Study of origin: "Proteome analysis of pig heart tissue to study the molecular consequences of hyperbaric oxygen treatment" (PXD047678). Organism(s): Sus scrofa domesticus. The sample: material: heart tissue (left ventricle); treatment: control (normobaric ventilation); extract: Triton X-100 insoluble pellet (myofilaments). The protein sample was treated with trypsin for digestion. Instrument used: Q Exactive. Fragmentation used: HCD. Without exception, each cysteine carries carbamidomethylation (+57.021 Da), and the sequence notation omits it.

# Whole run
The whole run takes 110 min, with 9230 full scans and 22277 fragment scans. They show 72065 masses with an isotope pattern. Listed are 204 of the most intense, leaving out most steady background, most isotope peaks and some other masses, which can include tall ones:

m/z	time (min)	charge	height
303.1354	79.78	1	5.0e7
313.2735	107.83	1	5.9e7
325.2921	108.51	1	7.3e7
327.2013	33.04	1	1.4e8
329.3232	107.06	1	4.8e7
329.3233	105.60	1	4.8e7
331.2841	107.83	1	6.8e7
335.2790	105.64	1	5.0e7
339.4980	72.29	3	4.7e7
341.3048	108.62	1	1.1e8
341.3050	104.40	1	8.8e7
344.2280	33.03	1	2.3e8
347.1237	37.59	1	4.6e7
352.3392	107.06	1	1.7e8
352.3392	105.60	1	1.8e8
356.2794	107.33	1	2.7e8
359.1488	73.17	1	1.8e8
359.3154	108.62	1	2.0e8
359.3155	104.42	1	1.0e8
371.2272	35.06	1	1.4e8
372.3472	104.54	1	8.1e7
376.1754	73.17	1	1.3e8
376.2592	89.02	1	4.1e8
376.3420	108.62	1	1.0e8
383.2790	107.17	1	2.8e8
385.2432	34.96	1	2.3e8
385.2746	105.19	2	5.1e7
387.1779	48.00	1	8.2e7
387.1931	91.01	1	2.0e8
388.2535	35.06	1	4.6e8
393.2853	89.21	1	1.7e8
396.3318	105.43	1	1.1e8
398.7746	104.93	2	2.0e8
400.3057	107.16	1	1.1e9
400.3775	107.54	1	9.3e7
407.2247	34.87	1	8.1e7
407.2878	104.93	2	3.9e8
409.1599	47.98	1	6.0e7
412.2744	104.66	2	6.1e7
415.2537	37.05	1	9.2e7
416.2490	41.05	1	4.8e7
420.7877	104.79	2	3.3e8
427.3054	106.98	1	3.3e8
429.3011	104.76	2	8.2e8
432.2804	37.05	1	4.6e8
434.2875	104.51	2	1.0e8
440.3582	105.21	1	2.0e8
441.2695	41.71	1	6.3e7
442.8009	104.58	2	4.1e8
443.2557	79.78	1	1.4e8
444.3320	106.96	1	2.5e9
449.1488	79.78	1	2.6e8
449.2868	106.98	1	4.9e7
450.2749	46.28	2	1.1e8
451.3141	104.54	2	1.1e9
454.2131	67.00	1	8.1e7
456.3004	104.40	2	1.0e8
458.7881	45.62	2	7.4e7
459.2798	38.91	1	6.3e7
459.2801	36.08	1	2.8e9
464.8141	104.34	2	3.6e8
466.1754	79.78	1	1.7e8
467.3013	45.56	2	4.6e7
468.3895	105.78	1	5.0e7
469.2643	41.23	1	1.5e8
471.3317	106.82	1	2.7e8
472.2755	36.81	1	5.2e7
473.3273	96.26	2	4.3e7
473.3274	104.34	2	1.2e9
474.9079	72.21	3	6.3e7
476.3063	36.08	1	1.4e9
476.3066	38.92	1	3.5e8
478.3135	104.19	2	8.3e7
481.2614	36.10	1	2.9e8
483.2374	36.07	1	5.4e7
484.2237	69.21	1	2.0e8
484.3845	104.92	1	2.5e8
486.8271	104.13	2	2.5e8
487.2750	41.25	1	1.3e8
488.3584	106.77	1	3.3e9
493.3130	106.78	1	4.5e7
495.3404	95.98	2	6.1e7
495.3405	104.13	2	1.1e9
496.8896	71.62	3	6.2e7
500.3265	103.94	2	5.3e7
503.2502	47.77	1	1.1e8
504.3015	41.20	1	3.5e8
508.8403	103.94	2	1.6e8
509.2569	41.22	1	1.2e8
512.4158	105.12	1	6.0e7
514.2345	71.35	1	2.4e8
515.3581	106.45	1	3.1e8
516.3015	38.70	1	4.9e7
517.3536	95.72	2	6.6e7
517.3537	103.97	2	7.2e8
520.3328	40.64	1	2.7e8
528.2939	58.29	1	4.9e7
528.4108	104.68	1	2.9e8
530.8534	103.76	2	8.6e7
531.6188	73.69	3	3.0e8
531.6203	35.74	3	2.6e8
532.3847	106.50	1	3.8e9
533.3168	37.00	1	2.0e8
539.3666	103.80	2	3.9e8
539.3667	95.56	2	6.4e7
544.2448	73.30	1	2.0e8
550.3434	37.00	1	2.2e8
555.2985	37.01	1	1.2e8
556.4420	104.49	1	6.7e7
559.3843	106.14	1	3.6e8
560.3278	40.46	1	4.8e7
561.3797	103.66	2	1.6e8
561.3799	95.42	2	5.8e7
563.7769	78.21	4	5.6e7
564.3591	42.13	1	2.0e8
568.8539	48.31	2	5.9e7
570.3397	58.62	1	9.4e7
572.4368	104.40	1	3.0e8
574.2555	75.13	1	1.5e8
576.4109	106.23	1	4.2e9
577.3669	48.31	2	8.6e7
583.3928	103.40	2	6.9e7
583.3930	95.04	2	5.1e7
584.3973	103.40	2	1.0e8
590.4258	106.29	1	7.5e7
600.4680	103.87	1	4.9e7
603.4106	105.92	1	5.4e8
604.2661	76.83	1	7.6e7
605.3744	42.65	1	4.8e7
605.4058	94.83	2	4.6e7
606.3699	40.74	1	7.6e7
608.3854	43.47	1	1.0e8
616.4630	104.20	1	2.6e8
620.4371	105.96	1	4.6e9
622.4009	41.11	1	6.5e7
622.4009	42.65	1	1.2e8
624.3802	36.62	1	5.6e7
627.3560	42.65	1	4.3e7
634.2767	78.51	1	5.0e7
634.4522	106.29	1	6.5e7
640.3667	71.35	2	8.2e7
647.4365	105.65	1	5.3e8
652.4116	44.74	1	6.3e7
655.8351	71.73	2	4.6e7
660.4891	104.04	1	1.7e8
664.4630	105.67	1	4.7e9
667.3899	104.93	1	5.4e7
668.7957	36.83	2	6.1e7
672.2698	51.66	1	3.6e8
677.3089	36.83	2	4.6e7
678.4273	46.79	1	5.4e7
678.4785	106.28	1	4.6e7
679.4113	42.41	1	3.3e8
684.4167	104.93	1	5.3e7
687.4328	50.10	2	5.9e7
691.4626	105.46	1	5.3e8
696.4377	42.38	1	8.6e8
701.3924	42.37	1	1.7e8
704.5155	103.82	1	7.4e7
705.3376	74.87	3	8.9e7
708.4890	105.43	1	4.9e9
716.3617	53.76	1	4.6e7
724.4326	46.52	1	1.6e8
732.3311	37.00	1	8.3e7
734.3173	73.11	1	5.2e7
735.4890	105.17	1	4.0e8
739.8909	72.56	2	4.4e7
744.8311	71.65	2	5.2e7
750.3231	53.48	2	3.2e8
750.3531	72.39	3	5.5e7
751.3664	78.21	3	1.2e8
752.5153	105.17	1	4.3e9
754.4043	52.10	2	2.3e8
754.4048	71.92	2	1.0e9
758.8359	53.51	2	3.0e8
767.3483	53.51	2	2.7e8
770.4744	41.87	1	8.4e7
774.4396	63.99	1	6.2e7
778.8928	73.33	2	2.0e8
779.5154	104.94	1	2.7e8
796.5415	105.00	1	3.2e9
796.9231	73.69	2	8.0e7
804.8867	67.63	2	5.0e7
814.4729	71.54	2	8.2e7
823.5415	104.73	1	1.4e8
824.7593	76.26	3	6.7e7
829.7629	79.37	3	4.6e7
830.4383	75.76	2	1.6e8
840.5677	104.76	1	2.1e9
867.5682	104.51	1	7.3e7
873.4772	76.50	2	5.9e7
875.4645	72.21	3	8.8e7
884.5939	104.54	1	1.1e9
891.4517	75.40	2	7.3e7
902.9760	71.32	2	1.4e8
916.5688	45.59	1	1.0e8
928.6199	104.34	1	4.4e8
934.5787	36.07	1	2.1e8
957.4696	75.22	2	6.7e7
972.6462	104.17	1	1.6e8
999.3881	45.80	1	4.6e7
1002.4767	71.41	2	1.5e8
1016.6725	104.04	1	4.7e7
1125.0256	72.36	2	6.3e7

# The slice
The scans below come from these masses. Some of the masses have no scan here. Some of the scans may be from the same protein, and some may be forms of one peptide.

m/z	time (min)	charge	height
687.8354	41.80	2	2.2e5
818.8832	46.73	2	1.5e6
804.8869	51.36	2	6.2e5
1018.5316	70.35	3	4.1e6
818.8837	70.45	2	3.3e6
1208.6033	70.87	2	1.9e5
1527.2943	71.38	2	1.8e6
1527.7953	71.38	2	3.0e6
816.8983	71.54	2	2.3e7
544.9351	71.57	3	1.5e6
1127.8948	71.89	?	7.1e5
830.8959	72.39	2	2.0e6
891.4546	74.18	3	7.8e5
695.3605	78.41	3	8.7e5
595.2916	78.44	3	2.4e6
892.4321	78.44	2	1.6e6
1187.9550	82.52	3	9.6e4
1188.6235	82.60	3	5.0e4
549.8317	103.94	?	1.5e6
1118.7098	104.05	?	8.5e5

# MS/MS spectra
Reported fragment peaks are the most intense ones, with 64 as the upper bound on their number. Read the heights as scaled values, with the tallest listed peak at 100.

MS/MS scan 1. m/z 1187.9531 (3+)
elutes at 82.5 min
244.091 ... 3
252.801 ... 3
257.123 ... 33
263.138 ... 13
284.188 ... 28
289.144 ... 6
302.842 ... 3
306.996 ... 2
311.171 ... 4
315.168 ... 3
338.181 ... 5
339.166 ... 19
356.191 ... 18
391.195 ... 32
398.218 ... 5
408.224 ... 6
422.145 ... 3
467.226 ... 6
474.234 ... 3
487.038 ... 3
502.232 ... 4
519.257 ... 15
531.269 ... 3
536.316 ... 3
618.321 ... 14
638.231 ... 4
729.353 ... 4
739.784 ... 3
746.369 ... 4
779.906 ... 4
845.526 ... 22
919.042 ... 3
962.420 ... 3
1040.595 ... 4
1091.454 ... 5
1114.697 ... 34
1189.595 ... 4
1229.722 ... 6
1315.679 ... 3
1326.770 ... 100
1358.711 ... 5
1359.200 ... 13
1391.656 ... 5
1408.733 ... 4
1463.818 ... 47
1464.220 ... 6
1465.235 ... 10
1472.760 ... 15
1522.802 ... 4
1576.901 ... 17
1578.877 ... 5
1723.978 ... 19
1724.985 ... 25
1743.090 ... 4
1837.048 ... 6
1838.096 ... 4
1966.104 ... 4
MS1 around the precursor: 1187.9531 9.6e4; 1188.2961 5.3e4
Labelled peaks: 1326.770 [y12], 1463.818 [y13], 1114.697 [y10], 257.123 [QQ internal], 391.195 [b3], 1724.985 [y15 13C], 845.526 [y7], 1723.978 [y15], 356.191 [VQQ internal], 1576.901 [y14], 1472.760 [y25^2], 519.257 [b4], 618.321 [b5], 263.138 [b2], 1359.200 [y23^2], 1229.722 [y11], 1837.048 [y16], 398.218 [FIH internal], 502.232 [b4-NH3], 729.353 [b6-NH3], 746.369 [b6], 1408.733 [y24^2], 1966.104 [y17], 919.042 [y16^2], 1315.679 [y22^2], 536.316 [y4]
Peptide: YVQQVQVSCFN(deam)ELEIFIHPDGVIPVLTFLR
Reliability: fair

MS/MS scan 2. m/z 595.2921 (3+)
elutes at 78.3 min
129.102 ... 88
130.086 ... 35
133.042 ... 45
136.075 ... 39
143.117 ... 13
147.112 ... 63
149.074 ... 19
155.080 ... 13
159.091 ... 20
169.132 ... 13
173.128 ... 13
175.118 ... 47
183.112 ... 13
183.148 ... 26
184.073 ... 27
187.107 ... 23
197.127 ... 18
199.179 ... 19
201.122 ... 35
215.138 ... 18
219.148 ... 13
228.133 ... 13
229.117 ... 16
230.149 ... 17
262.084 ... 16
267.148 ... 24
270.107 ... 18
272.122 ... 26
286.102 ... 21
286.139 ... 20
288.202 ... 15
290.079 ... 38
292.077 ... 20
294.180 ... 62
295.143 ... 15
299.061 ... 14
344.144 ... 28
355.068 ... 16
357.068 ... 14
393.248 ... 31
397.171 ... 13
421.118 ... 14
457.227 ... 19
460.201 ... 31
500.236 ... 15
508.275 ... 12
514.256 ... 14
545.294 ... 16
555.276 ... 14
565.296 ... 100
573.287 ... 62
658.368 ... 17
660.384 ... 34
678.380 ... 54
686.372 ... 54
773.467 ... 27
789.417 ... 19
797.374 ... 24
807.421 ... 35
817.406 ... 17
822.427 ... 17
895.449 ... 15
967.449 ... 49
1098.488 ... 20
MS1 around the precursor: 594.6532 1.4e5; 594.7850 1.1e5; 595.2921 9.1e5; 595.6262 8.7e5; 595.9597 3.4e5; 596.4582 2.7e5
Labelled peaks: 565.296 [y5], 129.102 [y1-H2O], 147.112 [y1], 573.287 [b5], 294.180 [y2], 686.372 [b6], 678.380 [y6], 967.449 [y8], 133.042 [imm C(cam)], 290.079 [CE internal], 807.421 [y7], 201.122 [DI-CO internal], 130.086 [y1-NH3], 393.248 [y3], 460.201 [b4], 344.144 [DDI internal], 272.122 [GDV internal], 292.077 [MC internal], 286.139 [IGD internal], 1098.488 [y9], 789.417 [y7-H2O], 457.227 [DDII internal], 197.127 [y3^2], 817.406 [b7], 230.149 [b2], 262.084 [CE-CO internal], 545.294 [a5], 229.117 [DI internal], 555.276 [b5-H2O], 421.118 [MCE internal], 508.275 [y4]
Peptide: TKDDIIMCEIGDVFK
Reliability: firm

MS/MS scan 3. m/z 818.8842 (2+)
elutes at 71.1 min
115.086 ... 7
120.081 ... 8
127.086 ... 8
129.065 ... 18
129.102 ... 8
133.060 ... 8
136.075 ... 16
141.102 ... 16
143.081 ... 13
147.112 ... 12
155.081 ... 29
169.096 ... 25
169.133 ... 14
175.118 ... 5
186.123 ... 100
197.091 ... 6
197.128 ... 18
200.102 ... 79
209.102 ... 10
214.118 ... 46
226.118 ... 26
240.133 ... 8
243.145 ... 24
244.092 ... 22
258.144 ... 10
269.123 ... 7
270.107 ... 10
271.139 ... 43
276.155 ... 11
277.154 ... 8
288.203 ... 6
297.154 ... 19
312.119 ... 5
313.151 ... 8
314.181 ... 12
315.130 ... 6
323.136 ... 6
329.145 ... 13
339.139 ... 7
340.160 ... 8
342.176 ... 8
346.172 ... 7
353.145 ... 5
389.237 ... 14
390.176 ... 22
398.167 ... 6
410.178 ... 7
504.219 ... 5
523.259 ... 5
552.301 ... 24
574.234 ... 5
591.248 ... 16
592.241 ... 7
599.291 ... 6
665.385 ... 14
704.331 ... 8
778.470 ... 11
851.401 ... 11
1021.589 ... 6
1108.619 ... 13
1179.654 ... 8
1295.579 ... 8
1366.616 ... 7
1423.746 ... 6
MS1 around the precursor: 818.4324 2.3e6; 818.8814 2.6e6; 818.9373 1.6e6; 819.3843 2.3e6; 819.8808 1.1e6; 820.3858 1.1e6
Labelled peaks: 200.102 [b3], 214.118 [AAA internal], 271.139 [b4], 243.145 [a4], 390.176 [y3], 129.065 [b2], 136.075 [imm Y], 591.248 [y5], 329.145 [AAAS(fo) internal], 314.181 [a5], 851.401 [y7], 704.331 [y6], 342.176 [b5], 120.081 [imm F], 1295.579 [y11], 410.178 [SNHA internal], 1366.616 [y12], 339.139 [SNH internal], 504.219 [y4]
Peptide: AGAAAS(fo)ESLFISNHAY
Reliability: tentative
Not ruled out: AGAAASES(fo)LFISNHAY - speculative
Too few site-determining ions to place the modification firmly.

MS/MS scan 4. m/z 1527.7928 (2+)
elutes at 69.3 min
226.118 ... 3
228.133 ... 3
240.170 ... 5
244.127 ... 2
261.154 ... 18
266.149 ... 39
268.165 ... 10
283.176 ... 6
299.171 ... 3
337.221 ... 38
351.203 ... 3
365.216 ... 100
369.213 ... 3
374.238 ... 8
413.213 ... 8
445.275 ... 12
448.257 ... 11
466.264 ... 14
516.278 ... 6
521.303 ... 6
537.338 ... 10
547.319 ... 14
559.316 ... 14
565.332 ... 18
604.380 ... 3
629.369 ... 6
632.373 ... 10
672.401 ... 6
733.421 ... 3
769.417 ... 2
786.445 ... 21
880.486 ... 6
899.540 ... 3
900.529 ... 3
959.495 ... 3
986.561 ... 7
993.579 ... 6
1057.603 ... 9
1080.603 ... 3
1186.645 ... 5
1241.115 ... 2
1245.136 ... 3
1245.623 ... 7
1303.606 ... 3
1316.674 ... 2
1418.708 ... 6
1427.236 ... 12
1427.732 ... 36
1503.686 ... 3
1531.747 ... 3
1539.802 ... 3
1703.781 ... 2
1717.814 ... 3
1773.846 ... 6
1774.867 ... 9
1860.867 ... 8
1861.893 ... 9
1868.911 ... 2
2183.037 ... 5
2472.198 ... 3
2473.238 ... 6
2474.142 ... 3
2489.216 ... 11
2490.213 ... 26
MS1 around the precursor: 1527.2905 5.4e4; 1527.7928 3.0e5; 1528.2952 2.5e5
Labelled peaks: 365.216 [VPPA internal], 266.149 [PPA internal], 1427.732 [y28^2], 2490.213 [y24], 786.445 [y7], 565.332 [b6], 261.154 [y2], 559.316 [y5], 466.264 [b5], 547.319 [b6-H2O], 445.275 [y4], 448.257 [b5-H2O], 268.165 [PAV internal], 537.338 [a6], 1861.893 [y18], 1774.867 [y17], 1057.603 [y10], 374.238 [y3], 413.213 [NLNA internal], 1245.623 [y24^2], 986.561 [y9], 1418.708 [y28-H2O^2], 672.401 [y6], 516.278 [PGITF internal], 2473.238 [y24-NH3], 1186.645 [y11], 299.171 [LNA internal], 228.133 [IN internal], 1080.603 [b11], 369.213 [PGIT internal], 899.540 [y8], 2472.198 [y24-H2O], 1717.814 [y16], 1531.747 [y14], 769.417 [y7-NH3], 1868.911 [b19], 244.127 [y2-NH3]
Peptide: TVPPAVPGITFLSGGQ(deam)SEEEASINLNAINK
Reliability: good
Not ruled out: TVPPAVPGITFLSGGQSEEEASINLNAINK as its M+1 isotope - speculative
The extra dalton could be deamidation or an isotope peak.

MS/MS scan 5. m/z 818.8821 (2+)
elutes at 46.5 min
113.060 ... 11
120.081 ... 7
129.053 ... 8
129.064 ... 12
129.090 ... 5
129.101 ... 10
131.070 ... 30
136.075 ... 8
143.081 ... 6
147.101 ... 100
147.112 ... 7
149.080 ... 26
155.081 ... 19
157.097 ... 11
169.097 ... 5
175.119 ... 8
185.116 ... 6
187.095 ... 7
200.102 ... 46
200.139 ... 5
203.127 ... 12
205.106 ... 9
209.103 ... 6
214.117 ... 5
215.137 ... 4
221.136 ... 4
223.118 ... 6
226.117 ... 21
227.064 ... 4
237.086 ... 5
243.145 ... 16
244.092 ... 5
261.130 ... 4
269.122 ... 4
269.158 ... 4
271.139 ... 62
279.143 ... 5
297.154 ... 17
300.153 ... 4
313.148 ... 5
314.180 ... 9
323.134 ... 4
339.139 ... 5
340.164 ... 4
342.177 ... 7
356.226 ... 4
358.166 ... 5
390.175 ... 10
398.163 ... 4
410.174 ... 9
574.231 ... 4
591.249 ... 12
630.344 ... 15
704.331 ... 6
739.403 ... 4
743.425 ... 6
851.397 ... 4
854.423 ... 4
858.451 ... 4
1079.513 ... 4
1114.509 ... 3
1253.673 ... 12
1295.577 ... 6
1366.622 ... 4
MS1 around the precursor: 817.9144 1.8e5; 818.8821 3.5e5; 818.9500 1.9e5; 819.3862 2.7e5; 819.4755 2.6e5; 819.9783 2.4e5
Labelled peaks: 271.139 [b4], 200.102 [b3], 243.145 [a4], 591.249 [y5], 129.064 [b2], 390.175 [y3], 314.180 [a5], 410.174 [SNHA internal], 136.075 [imm Y], 342.177 [b5], 120.081 [imm F], 704.331 [y6], 1295.577 [y11], 214.117 [AAA internal], 339.139 [SNH internal], 1079.513 [y9], 574.231 [y5-NH3], 1366.622 [y12], 851.397 [y7]
Peptide: AGAAASES(fo)LFISNHAY
Reliability: good

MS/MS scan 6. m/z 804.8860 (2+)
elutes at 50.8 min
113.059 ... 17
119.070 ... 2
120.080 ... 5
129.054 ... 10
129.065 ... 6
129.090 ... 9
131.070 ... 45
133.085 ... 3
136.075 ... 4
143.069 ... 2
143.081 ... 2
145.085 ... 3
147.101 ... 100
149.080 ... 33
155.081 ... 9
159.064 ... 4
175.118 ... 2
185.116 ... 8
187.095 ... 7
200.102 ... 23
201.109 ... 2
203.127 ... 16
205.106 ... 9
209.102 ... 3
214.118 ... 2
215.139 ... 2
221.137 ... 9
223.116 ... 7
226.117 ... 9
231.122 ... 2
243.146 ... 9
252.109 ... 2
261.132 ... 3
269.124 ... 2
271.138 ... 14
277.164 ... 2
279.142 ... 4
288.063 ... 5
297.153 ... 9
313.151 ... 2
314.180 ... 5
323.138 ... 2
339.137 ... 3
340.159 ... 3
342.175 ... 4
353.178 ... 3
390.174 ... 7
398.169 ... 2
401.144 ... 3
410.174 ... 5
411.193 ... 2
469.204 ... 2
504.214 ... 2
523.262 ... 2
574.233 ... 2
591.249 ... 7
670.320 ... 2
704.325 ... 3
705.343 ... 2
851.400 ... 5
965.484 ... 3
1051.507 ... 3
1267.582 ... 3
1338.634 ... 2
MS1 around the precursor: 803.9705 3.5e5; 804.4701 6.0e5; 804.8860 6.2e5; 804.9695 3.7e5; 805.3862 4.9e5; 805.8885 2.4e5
Compared with scan 5, this peptide measures about 27.99 Da lighter. The peaks in common include scan 5's b2, b3, b4, b5, y3, y5, y6 and y7. Shifted by that mass: that scan's y9 to 1051.507, y11 to 1267.582, y12 to 1338.634.
Labelled peaks: 200.102 [b3], 271.138 [b4], 243.146 [a4], 390.174 [y3], 591.249 [y5], 129.065 [b2], 314.180 [a5], 120.080 [imm F], 851.400 [y7], 410.174 [SNHA internal], 342.175 [b5], 136.075 [imm Y], 704.325 [y6], 1051.507 [y9], 339.137 [SNH internal], 1267.582 [y11], 504.214 [y4], 670.320 [b14-NH3^2], 411.193 [b6-H2O], 705.343 [y13^2], 1338.634 [y12], 214.118 [AAA internal]
Peptide: AGAAASESLFISNHAY
Reliability: firm

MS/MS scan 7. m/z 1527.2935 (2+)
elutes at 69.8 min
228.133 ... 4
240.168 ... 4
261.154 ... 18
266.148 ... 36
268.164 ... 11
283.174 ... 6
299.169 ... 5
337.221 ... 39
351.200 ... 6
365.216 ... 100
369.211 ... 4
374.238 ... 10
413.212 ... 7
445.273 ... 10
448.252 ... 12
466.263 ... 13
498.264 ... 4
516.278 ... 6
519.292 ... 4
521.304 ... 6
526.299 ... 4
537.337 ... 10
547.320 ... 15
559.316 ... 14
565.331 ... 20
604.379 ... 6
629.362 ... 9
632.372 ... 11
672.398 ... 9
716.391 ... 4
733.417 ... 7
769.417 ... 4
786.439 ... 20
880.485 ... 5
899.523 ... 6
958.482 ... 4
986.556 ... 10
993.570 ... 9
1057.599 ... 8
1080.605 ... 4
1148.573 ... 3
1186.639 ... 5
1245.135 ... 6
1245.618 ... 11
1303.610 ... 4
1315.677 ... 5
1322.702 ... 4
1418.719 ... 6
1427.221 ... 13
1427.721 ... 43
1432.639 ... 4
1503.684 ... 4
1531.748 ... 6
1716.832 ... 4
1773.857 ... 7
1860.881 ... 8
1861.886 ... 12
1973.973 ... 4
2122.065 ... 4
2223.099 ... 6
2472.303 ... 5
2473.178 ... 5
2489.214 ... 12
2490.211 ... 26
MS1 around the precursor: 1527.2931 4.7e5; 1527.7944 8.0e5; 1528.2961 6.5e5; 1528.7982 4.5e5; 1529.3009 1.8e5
Against scan 4, the neutral mass is about 1.00 Da lighter. Shared peaks include that scan's y5, y6, y7, y8, y9, y10, y11 and y14. Shifted by that mass, divided by the ion's charge: scan 4's y16 to 1716.832, y17 to 1773.857, y18 to 1860.881, y24 to 2489.214, y24^2 to 1245.135.
Labelled peaks: 365.216 [VPPA internal], 266.148 [PPA internal], 2490.211 [y24 13C], 565.331 [b6], 786.439 [y7], 261.154 [y2], 547.320 [b6-H2O], 559.316 [y5], 466.263 [b5], 1427.221 [y28^2], 448.252 [b5-H2O], 2489.214 [y24], 1861.886 [y18 13C], 268.164 [PAV internal], 445.273 [y4], 986.556 [y9], 374.238 [y3], 537.337 [a6], 629.362 [PGITFL internal], 672.398 [y6], 1860.881 [y18], 1057.599 [y10], 413.212 [NLNA internal], 1773.857 [y17], 1531.748 [y14], 899.523 [y8], 516.278 [PGITF internal], 1245.135 [y24^2], 1418.719 [y28-NH3^2], 1186.639 [y11], 299.169 [LNA internal], 1315.677 [y12], 1080.605 [b11], 228.133 [IN internal], 369.211 [PGIT internal], 519.292 [PPAVPG internal], 1716.832 [y16], 1973.973 [y19], 769.417 [y7-NH3]
Peptide: TVPPAVPGITFLSGGQSEEEASINLNAINK
Reliability: firm

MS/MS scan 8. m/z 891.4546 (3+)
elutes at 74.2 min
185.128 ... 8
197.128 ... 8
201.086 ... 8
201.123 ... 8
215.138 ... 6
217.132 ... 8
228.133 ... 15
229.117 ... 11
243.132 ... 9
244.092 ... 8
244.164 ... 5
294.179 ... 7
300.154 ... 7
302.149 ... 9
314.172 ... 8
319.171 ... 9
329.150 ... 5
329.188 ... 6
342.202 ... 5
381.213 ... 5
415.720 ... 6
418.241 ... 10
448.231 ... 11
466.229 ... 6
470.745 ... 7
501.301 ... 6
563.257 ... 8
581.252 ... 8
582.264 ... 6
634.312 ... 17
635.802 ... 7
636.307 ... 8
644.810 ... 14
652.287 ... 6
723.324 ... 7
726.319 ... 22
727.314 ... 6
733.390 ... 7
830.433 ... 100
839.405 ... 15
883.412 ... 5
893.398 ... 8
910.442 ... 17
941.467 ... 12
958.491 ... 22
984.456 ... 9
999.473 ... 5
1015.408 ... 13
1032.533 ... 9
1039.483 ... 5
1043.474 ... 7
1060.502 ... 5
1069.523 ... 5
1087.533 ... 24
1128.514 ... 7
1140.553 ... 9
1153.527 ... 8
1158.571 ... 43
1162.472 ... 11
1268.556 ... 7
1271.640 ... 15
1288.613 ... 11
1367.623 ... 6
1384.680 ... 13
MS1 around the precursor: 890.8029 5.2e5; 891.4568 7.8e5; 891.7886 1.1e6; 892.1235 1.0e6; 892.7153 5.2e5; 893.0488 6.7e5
Labelled peaks: 830.433 [y8], 1158.571 [y11], 1087.533 [y10], 958.491 [y9], 634.312 [y6], 644.810 [b11^2], 1384.680 [b12-NH3], 941.467 [y9-NH3], 229.117 [EV internal], 1288.613 [b11], 418.241 [y4], 319.171 [y3], 1140.553 [y11-H2O], 201.123 [EV-CO internal], 314.172 [IAE internal], 636.307 [b11-H2O^2 13C], 185.128 [AI internal], 197.128 [PV internal], 201.086 [AE internal], 244.092 [NE internal], 635.802 [b11-H2O^2], 1043.474 [b9-NH3], 300.154 [AID internal], 470.745 [y9-H2O^2], 415.720 [y8^2], 1060.502 [b9], 342.202 [IDL internal], 1069.523 [y10-H2O]
Peptide: QKEVNENFAIDLIAEQPVSEVGSR
Reliability: good

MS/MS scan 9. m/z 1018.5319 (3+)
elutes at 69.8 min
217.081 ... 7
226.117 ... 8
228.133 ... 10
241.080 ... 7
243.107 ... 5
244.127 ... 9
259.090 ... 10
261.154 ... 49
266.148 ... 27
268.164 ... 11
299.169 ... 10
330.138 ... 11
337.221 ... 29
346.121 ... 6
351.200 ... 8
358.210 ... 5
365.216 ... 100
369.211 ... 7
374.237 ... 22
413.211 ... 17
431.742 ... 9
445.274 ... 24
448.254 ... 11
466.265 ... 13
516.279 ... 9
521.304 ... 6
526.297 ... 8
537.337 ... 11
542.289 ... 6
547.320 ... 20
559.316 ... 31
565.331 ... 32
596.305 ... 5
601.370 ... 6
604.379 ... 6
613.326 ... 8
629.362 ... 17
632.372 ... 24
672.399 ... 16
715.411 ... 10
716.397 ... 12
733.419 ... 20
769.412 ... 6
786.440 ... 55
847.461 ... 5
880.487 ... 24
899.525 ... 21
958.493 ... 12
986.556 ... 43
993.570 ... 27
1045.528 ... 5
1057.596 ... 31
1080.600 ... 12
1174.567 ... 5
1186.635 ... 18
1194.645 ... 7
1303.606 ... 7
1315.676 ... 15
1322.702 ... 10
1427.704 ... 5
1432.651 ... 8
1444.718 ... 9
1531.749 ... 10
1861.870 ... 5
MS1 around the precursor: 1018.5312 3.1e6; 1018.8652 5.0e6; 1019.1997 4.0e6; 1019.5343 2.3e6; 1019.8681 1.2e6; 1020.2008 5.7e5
The same neutral mass as scan 7, at another charge and at about the same time. Recurring here: scan 7's y6, y7, y8, y9, y10, y11, y12 and y14.
Labelled peaks: 365.216 [VPPA internal], 786.440 [y7], 261.154 [y2], 986.556 [y9], 565.331 [b6], 559.316 [y5], 1057.596 [y10], 266.148 [PPA internal], 445.274 [y4], 374.237 [y3], 899.525 [y8], 547.320 [b6-H2O], 1186.635 [y11], 629.362 [PGITFL internal], 413.211 [NLNA internal], 672.399 [y6], 1315.676 [y12], 466.265 [b5], 1080.600 [b11], 448.254 [b5-H2O], 330.138 [SGGQ internal], 537.337 [a6], 268.164 [PAV internal], 299.169 [LNA internal], 259.090 [EE internal], 228.133 [IN internal], 1531.749 [y14], 1444.718 [y13], 516.279 [PGITF internal], 244.127 [y2-NH3], 217.081 [SE internal], 241.080 [EE-H2O internal], 369.211 [PGIT internal], 542.289 [y5-NH3], 769.412 [y7-NH3], 346.121 [SEE internal], 243.107 [GGQ internal], 1427.704 [y13-NH3]
Peptide: TVPPAVPGITFLSGGQSEEEASINLNAINK
Reliability: firm

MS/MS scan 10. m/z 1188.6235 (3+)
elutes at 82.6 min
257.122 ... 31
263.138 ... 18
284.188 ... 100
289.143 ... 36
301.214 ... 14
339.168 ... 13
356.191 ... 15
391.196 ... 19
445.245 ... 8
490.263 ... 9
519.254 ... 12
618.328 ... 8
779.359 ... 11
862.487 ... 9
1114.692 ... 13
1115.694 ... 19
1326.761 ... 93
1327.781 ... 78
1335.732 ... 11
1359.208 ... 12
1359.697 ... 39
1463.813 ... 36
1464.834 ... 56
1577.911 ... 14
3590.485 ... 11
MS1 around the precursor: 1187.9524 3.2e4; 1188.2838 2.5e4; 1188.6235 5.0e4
Labelled peaks: 1326.761 [y12], 1463.813 [y13], 1115.694 [y10 13C], 391.196 [b3], 263.138 [b2], 356.191 [VQQ internal], 1114.692 [y10], 519.254 [b4], 1359.208 [y23^2], 862.487 [y15^2], 618.328 [b5]
Peptide: YVQQVQVSCFN(deam)ELEIFIHPDGVIPVLTFLR as its M+2 isotope
Reliability: good

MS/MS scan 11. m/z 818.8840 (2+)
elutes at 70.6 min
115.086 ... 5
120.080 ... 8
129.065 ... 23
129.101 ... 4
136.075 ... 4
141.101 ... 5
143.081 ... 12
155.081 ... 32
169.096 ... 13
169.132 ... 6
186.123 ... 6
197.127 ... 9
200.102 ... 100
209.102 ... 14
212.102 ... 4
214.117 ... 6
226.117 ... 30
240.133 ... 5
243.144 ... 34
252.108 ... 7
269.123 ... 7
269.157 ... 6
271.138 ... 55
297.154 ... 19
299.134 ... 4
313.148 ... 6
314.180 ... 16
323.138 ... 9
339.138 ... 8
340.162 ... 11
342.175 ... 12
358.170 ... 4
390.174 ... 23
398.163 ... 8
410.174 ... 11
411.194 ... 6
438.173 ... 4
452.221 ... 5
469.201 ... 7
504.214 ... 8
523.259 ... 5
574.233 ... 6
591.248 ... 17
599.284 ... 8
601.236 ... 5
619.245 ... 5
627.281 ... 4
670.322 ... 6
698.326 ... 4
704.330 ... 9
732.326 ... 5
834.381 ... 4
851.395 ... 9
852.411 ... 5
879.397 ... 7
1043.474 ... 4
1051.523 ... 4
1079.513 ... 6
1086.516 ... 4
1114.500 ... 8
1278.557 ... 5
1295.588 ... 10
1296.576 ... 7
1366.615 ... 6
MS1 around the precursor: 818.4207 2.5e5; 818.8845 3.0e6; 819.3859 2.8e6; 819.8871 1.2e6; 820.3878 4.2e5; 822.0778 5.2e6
Labelled peaks: 200.102 [b3], 271.138 [b4], 243.144 [a4], 390.174 [y3], 129.065 [b2], 591.248 [y5], 314.180 [a5], 209.102 [HA internal], 143.081 [AA internal], 342.175 [b5], 410.174 [SNHA internal], 1295.588 [y11], 851.395 [y7], 704.330 [y6], 120.080 [imm F], 339.138 [SNH internal], 504.214 [y4], 252.108 [NH internal], 1366.615 [y12], 1079.513 [y9], 411.194 [b6-H2O], 214.117 [AAA internal], 452.221 [ISNH internal], 1278.557 [y11-NH3], 115.086 [AA-CO internal], 136.075 [imm Y], 834.381 [y7-NH3]
Peptide: AGAAASES(fo)LFISNHAY
Reliability: tentative
Not ruled out: AGAAASESLFIS(fo)NHAY - speculative
Too few site-determining ions to place the modification firmly.

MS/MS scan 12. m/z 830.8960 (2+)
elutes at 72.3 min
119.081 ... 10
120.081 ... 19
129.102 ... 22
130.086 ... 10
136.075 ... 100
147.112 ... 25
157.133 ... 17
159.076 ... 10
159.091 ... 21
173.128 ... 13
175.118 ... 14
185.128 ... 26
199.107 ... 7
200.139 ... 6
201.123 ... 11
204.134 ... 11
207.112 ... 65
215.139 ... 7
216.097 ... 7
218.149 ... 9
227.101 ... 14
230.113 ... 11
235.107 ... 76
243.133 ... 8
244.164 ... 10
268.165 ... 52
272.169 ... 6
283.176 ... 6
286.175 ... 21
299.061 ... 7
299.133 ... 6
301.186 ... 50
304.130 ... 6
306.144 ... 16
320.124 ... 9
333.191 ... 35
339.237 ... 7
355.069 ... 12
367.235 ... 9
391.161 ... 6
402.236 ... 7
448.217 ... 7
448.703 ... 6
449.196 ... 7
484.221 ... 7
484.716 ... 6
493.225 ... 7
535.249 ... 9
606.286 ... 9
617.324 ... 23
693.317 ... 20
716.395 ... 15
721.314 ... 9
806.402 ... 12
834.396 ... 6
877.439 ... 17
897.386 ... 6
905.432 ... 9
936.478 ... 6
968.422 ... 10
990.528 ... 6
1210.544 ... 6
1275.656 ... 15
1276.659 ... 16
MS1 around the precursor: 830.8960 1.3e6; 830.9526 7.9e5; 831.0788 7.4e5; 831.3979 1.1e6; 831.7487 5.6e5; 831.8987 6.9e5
Labelled peaks: 136.075 [imm Y], 235.107 [b2], 207.112 [a2], 333.191 [y2], 185.128 [LA internal], 147.112 [y1], 129.102 [y1-H2O], 159.091 [imm W], 693.317 [y6], 877.439 [y8], 157.133 [LA-CO internal], 306.144 [b3], 173.128 [LS-CO internal], 806.402 [y7], 230.113 [AAS internal], 201.123 [LS internal], 159.076 [AS internal], 130.086 [y1-NH3], 535.249 [y4], 606.286 [y5], 448.217 [y3], 990.528 [y9]
Peptide: YAASS(fo)YLALSASDWK
Reliability: tentative
Not ruled out: YAAS(fo)SYLALSASDWK - tentative
Too few site-determining ions to place the modification firmly.

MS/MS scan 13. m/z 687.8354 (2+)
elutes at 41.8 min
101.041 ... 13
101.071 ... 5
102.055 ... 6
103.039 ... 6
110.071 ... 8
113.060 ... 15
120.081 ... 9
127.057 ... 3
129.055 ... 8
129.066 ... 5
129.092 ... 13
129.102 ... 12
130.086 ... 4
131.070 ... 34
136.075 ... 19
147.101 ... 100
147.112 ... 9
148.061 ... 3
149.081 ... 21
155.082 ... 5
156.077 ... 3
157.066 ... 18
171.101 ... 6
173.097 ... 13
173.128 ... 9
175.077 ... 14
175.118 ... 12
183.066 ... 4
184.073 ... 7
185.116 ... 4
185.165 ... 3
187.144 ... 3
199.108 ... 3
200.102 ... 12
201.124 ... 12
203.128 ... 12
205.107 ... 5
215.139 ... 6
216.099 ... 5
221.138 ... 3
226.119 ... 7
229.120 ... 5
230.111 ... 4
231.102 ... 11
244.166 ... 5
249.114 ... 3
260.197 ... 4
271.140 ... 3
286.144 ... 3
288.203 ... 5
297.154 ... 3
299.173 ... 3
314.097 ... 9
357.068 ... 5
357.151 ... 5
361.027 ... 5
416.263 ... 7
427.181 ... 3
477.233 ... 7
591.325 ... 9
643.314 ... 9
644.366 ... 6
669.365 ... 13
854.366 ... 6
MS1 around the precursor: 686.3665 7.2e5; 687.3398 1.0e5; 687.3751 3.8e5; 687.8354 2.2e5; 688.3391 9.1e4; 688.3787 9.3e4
Labelled peaks: 200.102 [b3], 643.314 [y13-H2O^2], 120.081 [imm F], 110.071 [imm H], 102.055 [imm E], 101.071 [a2], 357.151 [y3], 129.066 [b2], 156.077 [y1], 271.140 [b4]
Peptide: AGAAASESLFISNH
Reliability: speculative

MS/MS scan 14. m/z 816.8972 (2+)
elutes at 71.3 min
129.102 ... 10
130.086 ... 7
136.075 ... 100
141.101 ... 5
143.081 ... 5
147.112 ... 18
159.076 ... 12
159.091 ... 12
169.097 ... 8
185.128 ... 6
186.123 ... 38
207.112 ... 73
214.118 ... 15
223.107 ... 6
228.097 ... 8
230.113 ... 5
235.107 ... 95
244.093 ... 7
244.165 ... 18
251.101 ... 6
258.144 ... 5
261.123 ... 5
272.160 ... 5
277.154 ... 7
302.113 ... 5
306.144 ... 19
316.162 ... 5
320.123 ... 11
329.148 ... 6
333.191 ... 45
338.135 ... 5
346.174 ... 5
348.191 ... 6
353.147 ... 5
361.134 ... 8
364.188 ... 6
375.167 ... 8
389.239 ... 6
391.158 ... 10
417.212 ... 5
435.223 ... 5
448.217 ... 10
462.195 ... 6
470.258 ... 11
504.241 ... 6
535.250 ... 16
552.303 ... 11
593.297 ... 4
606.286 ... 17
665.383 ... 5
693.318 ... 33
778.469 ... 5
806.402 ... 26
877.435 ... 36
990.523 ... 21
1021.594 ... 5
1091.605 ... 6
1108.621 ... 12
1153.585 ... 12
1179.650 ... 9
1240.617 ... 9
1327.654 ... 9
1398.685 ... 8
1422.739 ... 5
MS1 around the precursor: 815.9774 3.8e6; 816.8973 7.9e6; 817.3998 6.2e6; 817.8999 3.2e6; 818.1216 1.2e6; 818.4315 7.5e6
Labelled peaks: 136.075 [imm Y], 235.107 [b2], 207.112 [a2], 333.191 [y2], 877.435 [y8], 693.318 [y6], 806.402 [y7], 990.523 [y9], 306.144 [b3], 147.112 [y1], 606.286 [y5], 535.250 [y4], 159.091 [imm W], 1153.585 [y10], 159.076 [AS internal], 320.123 [SSY-H2O internal], 448.217 [y3], 129.102 [y1-H2O], 1327.654 [y12], 1240.617 [y11], 375.167 [b4-H2O], 1398.685 [y13], 361.134 [SASD internal], 130.086 [y1-NH3], 277.154 [YL internal], 251.101 [SY internal], 348.191 [YLA internal], 223.107 [SY-CO internal], 462.195 [b5-H2O], 364.188 [SYL internal], 185.128 [LA internal], 143.081 [AA internal], 316.162 [y2-NH3], 338.135 [SSY internal], 302.113 [DW internal], 435.223 [SYLA internal], 346.174 [SYL-H2O internal], 230.113 [AAS internal], 272.160 [ALS internal]
Peptide: YAASSYLALSASDWK
Reliability: firm

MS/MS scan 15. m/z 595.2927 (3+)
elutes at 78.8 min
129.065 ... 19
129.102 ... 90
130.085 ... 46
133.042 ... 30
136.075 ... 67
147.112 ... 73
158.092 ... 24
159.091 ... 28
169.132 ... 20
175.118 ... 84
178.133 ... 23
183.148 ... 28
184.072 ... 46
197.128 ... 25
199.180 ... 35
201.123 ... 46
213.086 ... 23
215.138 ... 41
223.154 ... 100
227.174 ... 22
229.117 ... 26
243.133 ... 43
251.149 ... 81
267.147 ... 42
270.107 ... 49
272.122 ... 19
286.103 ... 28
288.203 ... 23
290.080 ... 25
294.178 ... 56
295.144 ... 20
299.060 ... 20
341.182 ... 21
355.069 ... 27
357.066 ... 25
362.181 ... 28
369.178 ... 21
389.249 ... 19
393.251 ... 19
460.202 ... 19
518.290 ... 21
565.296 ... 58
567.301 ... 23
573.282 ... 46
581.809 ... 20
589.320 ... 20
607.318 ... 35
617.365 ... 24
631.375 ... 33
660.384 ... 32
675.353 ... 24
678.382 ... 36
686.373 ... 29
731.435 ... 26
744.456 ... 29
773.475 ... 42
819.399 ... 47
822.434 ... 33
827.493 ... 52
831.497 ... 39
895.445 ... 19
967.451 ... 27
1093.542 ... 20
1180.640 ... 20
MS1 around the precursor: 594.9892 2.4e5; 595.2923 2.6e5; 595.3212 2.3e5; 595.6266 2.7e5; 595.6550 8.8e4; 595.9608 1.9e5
Same precursor as scan 2. Recurring here: scan 2's b6, y1, y2, y3, y3^2, y5, y6 and y8.
Labelled peaks: 129.102 [y1-H2O], 147.112 [y1], 565.296 [y5], 294.178 [y2], 573.282 [b5], 130.085 [y1-NH3], 678.382 [y6], 133.042 [imm C(cam)], 686.373 [b6], 967.451 [y8], 197.128 [y3^2], 460.202 [b4], 272.122 [GDV internal], 393.251 [y3]
Peptide: TKDDIIMCEIGDVFK
Reliability: firm

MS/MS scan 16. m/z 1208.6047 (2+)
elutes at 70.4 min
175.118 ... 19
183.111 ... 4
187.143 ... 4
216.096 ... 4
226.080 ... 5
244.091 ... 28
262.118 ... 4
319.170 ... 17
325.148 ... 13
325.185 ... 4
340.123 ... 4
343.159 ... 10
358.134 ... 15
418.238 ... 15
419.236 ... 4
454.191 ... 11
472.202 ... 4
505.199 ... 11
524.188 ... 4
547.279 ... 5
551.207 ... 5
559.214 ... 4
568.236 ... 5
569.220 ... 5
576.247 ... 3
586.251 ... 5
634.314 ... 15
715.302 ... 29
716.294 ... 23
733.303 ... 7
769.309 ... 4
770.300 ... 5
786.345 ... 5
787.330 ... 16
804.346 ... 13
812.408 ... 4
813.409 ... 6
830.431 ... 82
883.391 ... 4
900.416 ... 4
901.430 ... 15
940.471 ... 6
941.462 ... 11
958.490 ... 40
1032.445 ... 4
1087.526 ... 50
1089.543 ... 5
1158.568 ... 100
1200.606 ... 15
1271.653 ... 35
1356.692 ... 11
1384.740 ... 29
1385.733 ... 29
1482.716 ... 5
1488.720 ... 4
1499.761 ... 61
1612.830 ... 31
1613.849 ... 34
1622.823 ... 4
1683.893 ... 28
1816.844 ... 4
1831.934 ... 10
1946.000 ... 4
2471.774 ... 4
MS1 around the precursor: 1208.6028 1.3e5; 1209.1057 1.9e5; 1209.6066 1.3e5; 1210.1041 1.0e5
Relative to scan 8, the neutral mass is about 256.15 Da lighter. Recurring here: that scan's y3, y4, y6, y8, y9, y10 and y11. Moved by the same mass: scan 8's b9 to 804.346 (b7 here).
Labelled peaks: 1158.568 [y11], 830.431 [y8], 1499.761 [y14], 1087.526 [y10], 958.490 [y9], 1271.653 [y12], 1612.830 [y15], 1385.733 [y13 13C], 715.302 [b6-H2O], 1384.740 [y13], 244.091 [NE internal], 1683.893 [y16], 175.118 [y1], 319.170 [y3], 358.134 [NEN internal], 634.314 [y6], 418.238 [y4], 804.346 [b7], 325.148 [b3-H2O], 454.191 [b4-H2O], 505.199 [NENF internal], 941.462 [y9-NH3], 343.159 [b3], 733.303 [b6], 940.471 [y9-H2O], 813.409 [y8-NH3], 569.220 [b5-NH3], 547.279 [y5], 786.345 [b7-H2O], 226.080 [NE-H2O internal], 568.236 [b5-H2O], 340.123 [NEN-H2O internal], 472.202 [b4], 262.118 [NF internal], 325.185 [QPV internal], 216.096 [NE-CO internal]
Peptide: EVNENFAIDLIAEQPVSEVGSR
Reliability: good

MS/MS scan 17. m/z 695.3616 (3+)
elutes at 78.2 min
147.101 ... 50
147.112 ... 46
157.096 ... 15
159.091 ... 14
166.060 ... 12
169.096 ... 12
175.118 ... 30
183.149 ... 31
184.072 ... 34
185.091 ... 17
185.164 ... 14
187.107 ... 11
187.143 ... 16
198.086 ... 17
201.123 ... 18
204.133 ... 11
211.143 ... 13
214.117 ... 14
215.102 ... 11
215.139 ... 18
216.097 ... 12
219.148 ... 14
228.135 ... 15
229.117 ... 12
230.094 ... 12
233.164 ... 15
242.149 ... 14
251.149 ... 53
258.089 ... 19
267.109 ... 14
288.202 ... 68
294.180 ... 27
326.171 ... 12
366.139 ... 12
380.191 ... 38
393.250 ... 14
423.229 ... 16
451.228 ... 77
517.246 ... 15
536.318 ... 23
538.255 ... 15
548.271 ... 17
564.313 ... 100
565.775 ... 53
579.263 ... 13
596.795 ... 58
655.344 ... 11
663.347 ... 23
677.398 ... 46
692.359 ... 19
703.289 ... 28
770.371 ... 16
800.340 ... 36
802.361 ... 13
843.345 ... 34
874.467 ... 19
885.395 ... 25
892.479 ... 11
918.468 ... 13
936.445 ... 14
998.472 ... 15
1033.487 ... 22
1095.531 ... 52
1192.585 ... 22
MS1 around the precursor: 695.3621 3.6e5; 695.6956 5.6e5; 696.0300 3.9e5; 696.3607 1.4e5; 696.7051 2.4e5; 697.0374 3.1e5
Labelled peaks: 564.313 [b5], 451.228 [b4], 596.795 [y10^2], 251.149 [b2], 1095.531 [y9], 147.112 [y1], 677.398 [b6], 380.191 [b3], 183.149 [PI-CO internal], 703.289 [PIDDFD internal], 294.180 [y2], 885.395 [y7], 536.318 [a5], 1192.585 [y10], 874.467 [b8-H2O], 201.123 [ID-CO internal], 198.086 [QS-H2O internal], 548.271 [y9^2], 185.091 [SP internal], 770.371 [y6], 998.472 [y8], 157.096 [SP-CO internal], 267.109 [HE internal], 393.250 [y3], 242.149 [IQ internal], 211.143 [PI internal], 326.171 [PID internal], 216.097 [QS internal], 229.117 [ID internal], 655.344 [y5], 892.479 [b8], 187.107 [DV-CO internal], 215.102 [DV internal]
Peptide: IHEAIIQSPPIDDFDVFK
Reliability: firm

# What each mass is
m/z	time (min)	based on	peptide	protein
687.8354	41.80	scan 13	AGAAASESLFISNH (only a guess)	ALDOA, if the peptide is right
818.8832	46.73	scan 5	AGAAASES(fo)LFISNHAY	ALDOA
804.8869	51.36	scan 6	AGAAASESLFISNHAY	ALDOA
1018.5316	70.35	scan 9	TVPPAVPGITFLSGGQSEEEASINLNAINK	ALDOA
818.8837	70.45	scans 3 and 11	AGAAAS(fo)ESLFISNHAY (site uncertain)	ALDOA
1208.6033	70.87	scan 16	EVNENFAIDLIAEQPVSEVGSR	NDUFS6
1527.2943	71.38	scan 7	TVPPAVPGITFLSGGQSEEEASINLNAINK	ALDOA
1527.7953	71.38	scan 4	TVPPAVPGITFLSGGQ(deam)SEEEASINLNAINK	ALDOA
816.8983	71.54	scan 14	YAASSYLALSASDWK	Ig lambda chain C region (P01846)
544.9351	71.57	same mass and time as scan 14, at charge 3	YAASSYLALSASDWK	Ig lambda chain C region (P01846)
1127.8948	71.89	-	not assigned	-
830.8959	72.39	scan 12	YAASS(fo)YLALSASDWK (site uncertain)	Ig lambda chain C region (P01846)
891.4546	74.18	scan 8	QKEVNENFAIDLIAEQPVSEVGSR	NDUFS6
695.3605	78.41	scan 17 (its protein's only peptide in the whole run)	IHEAIIQSPPIDDFDVFK	Sugar phosphate phosphatase (A0A480QLZ8) (rests on one peptide)
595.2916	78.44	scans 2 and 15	TKDDIIMCEIGDVFK	PARVB
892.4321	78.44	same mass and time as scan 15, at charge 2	TKDDIIMCEIGDVFK	PARVB
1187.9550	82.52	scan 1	YVQQVQVSCFN(deam)ELEIFIHPDGVIPVLTFLR (uncertain)	NADH dehydrogenase [ubiquinone] iron-sulfur protein 3, mitochondrial (A0A8D0PQH6), if the peptide is right
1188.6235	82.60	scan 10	YVQQVQVSCFN(deam)ELEIFIHPDGVIPVLTFLR as its M+2 isotope	NADH dehydrogenase [ubiquinone] iron-sulfur protein 3, mitochondrial (A0A8D0PQH6)
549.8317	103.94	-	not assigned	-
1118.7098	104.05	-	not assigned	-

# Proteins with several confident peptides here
- Scans 3, 4, 5, 6, 7 and 9: 2 peptides of Fructose-bisphosphate aldolase (ALDOA, A0A8D1HN75). These scans cover residues 432-461 and 521-536 of its 536 residues. Scans 11 and 13 may belong here too.
- Scans 8 and 16: 2 peptides of NADH dehydrogenase [ubiquinone] iron-sulfur protein 6, mitochondrial (NDUFS6, A0A4X1THU2). These scans cover residues 59-82 of its 123 residues.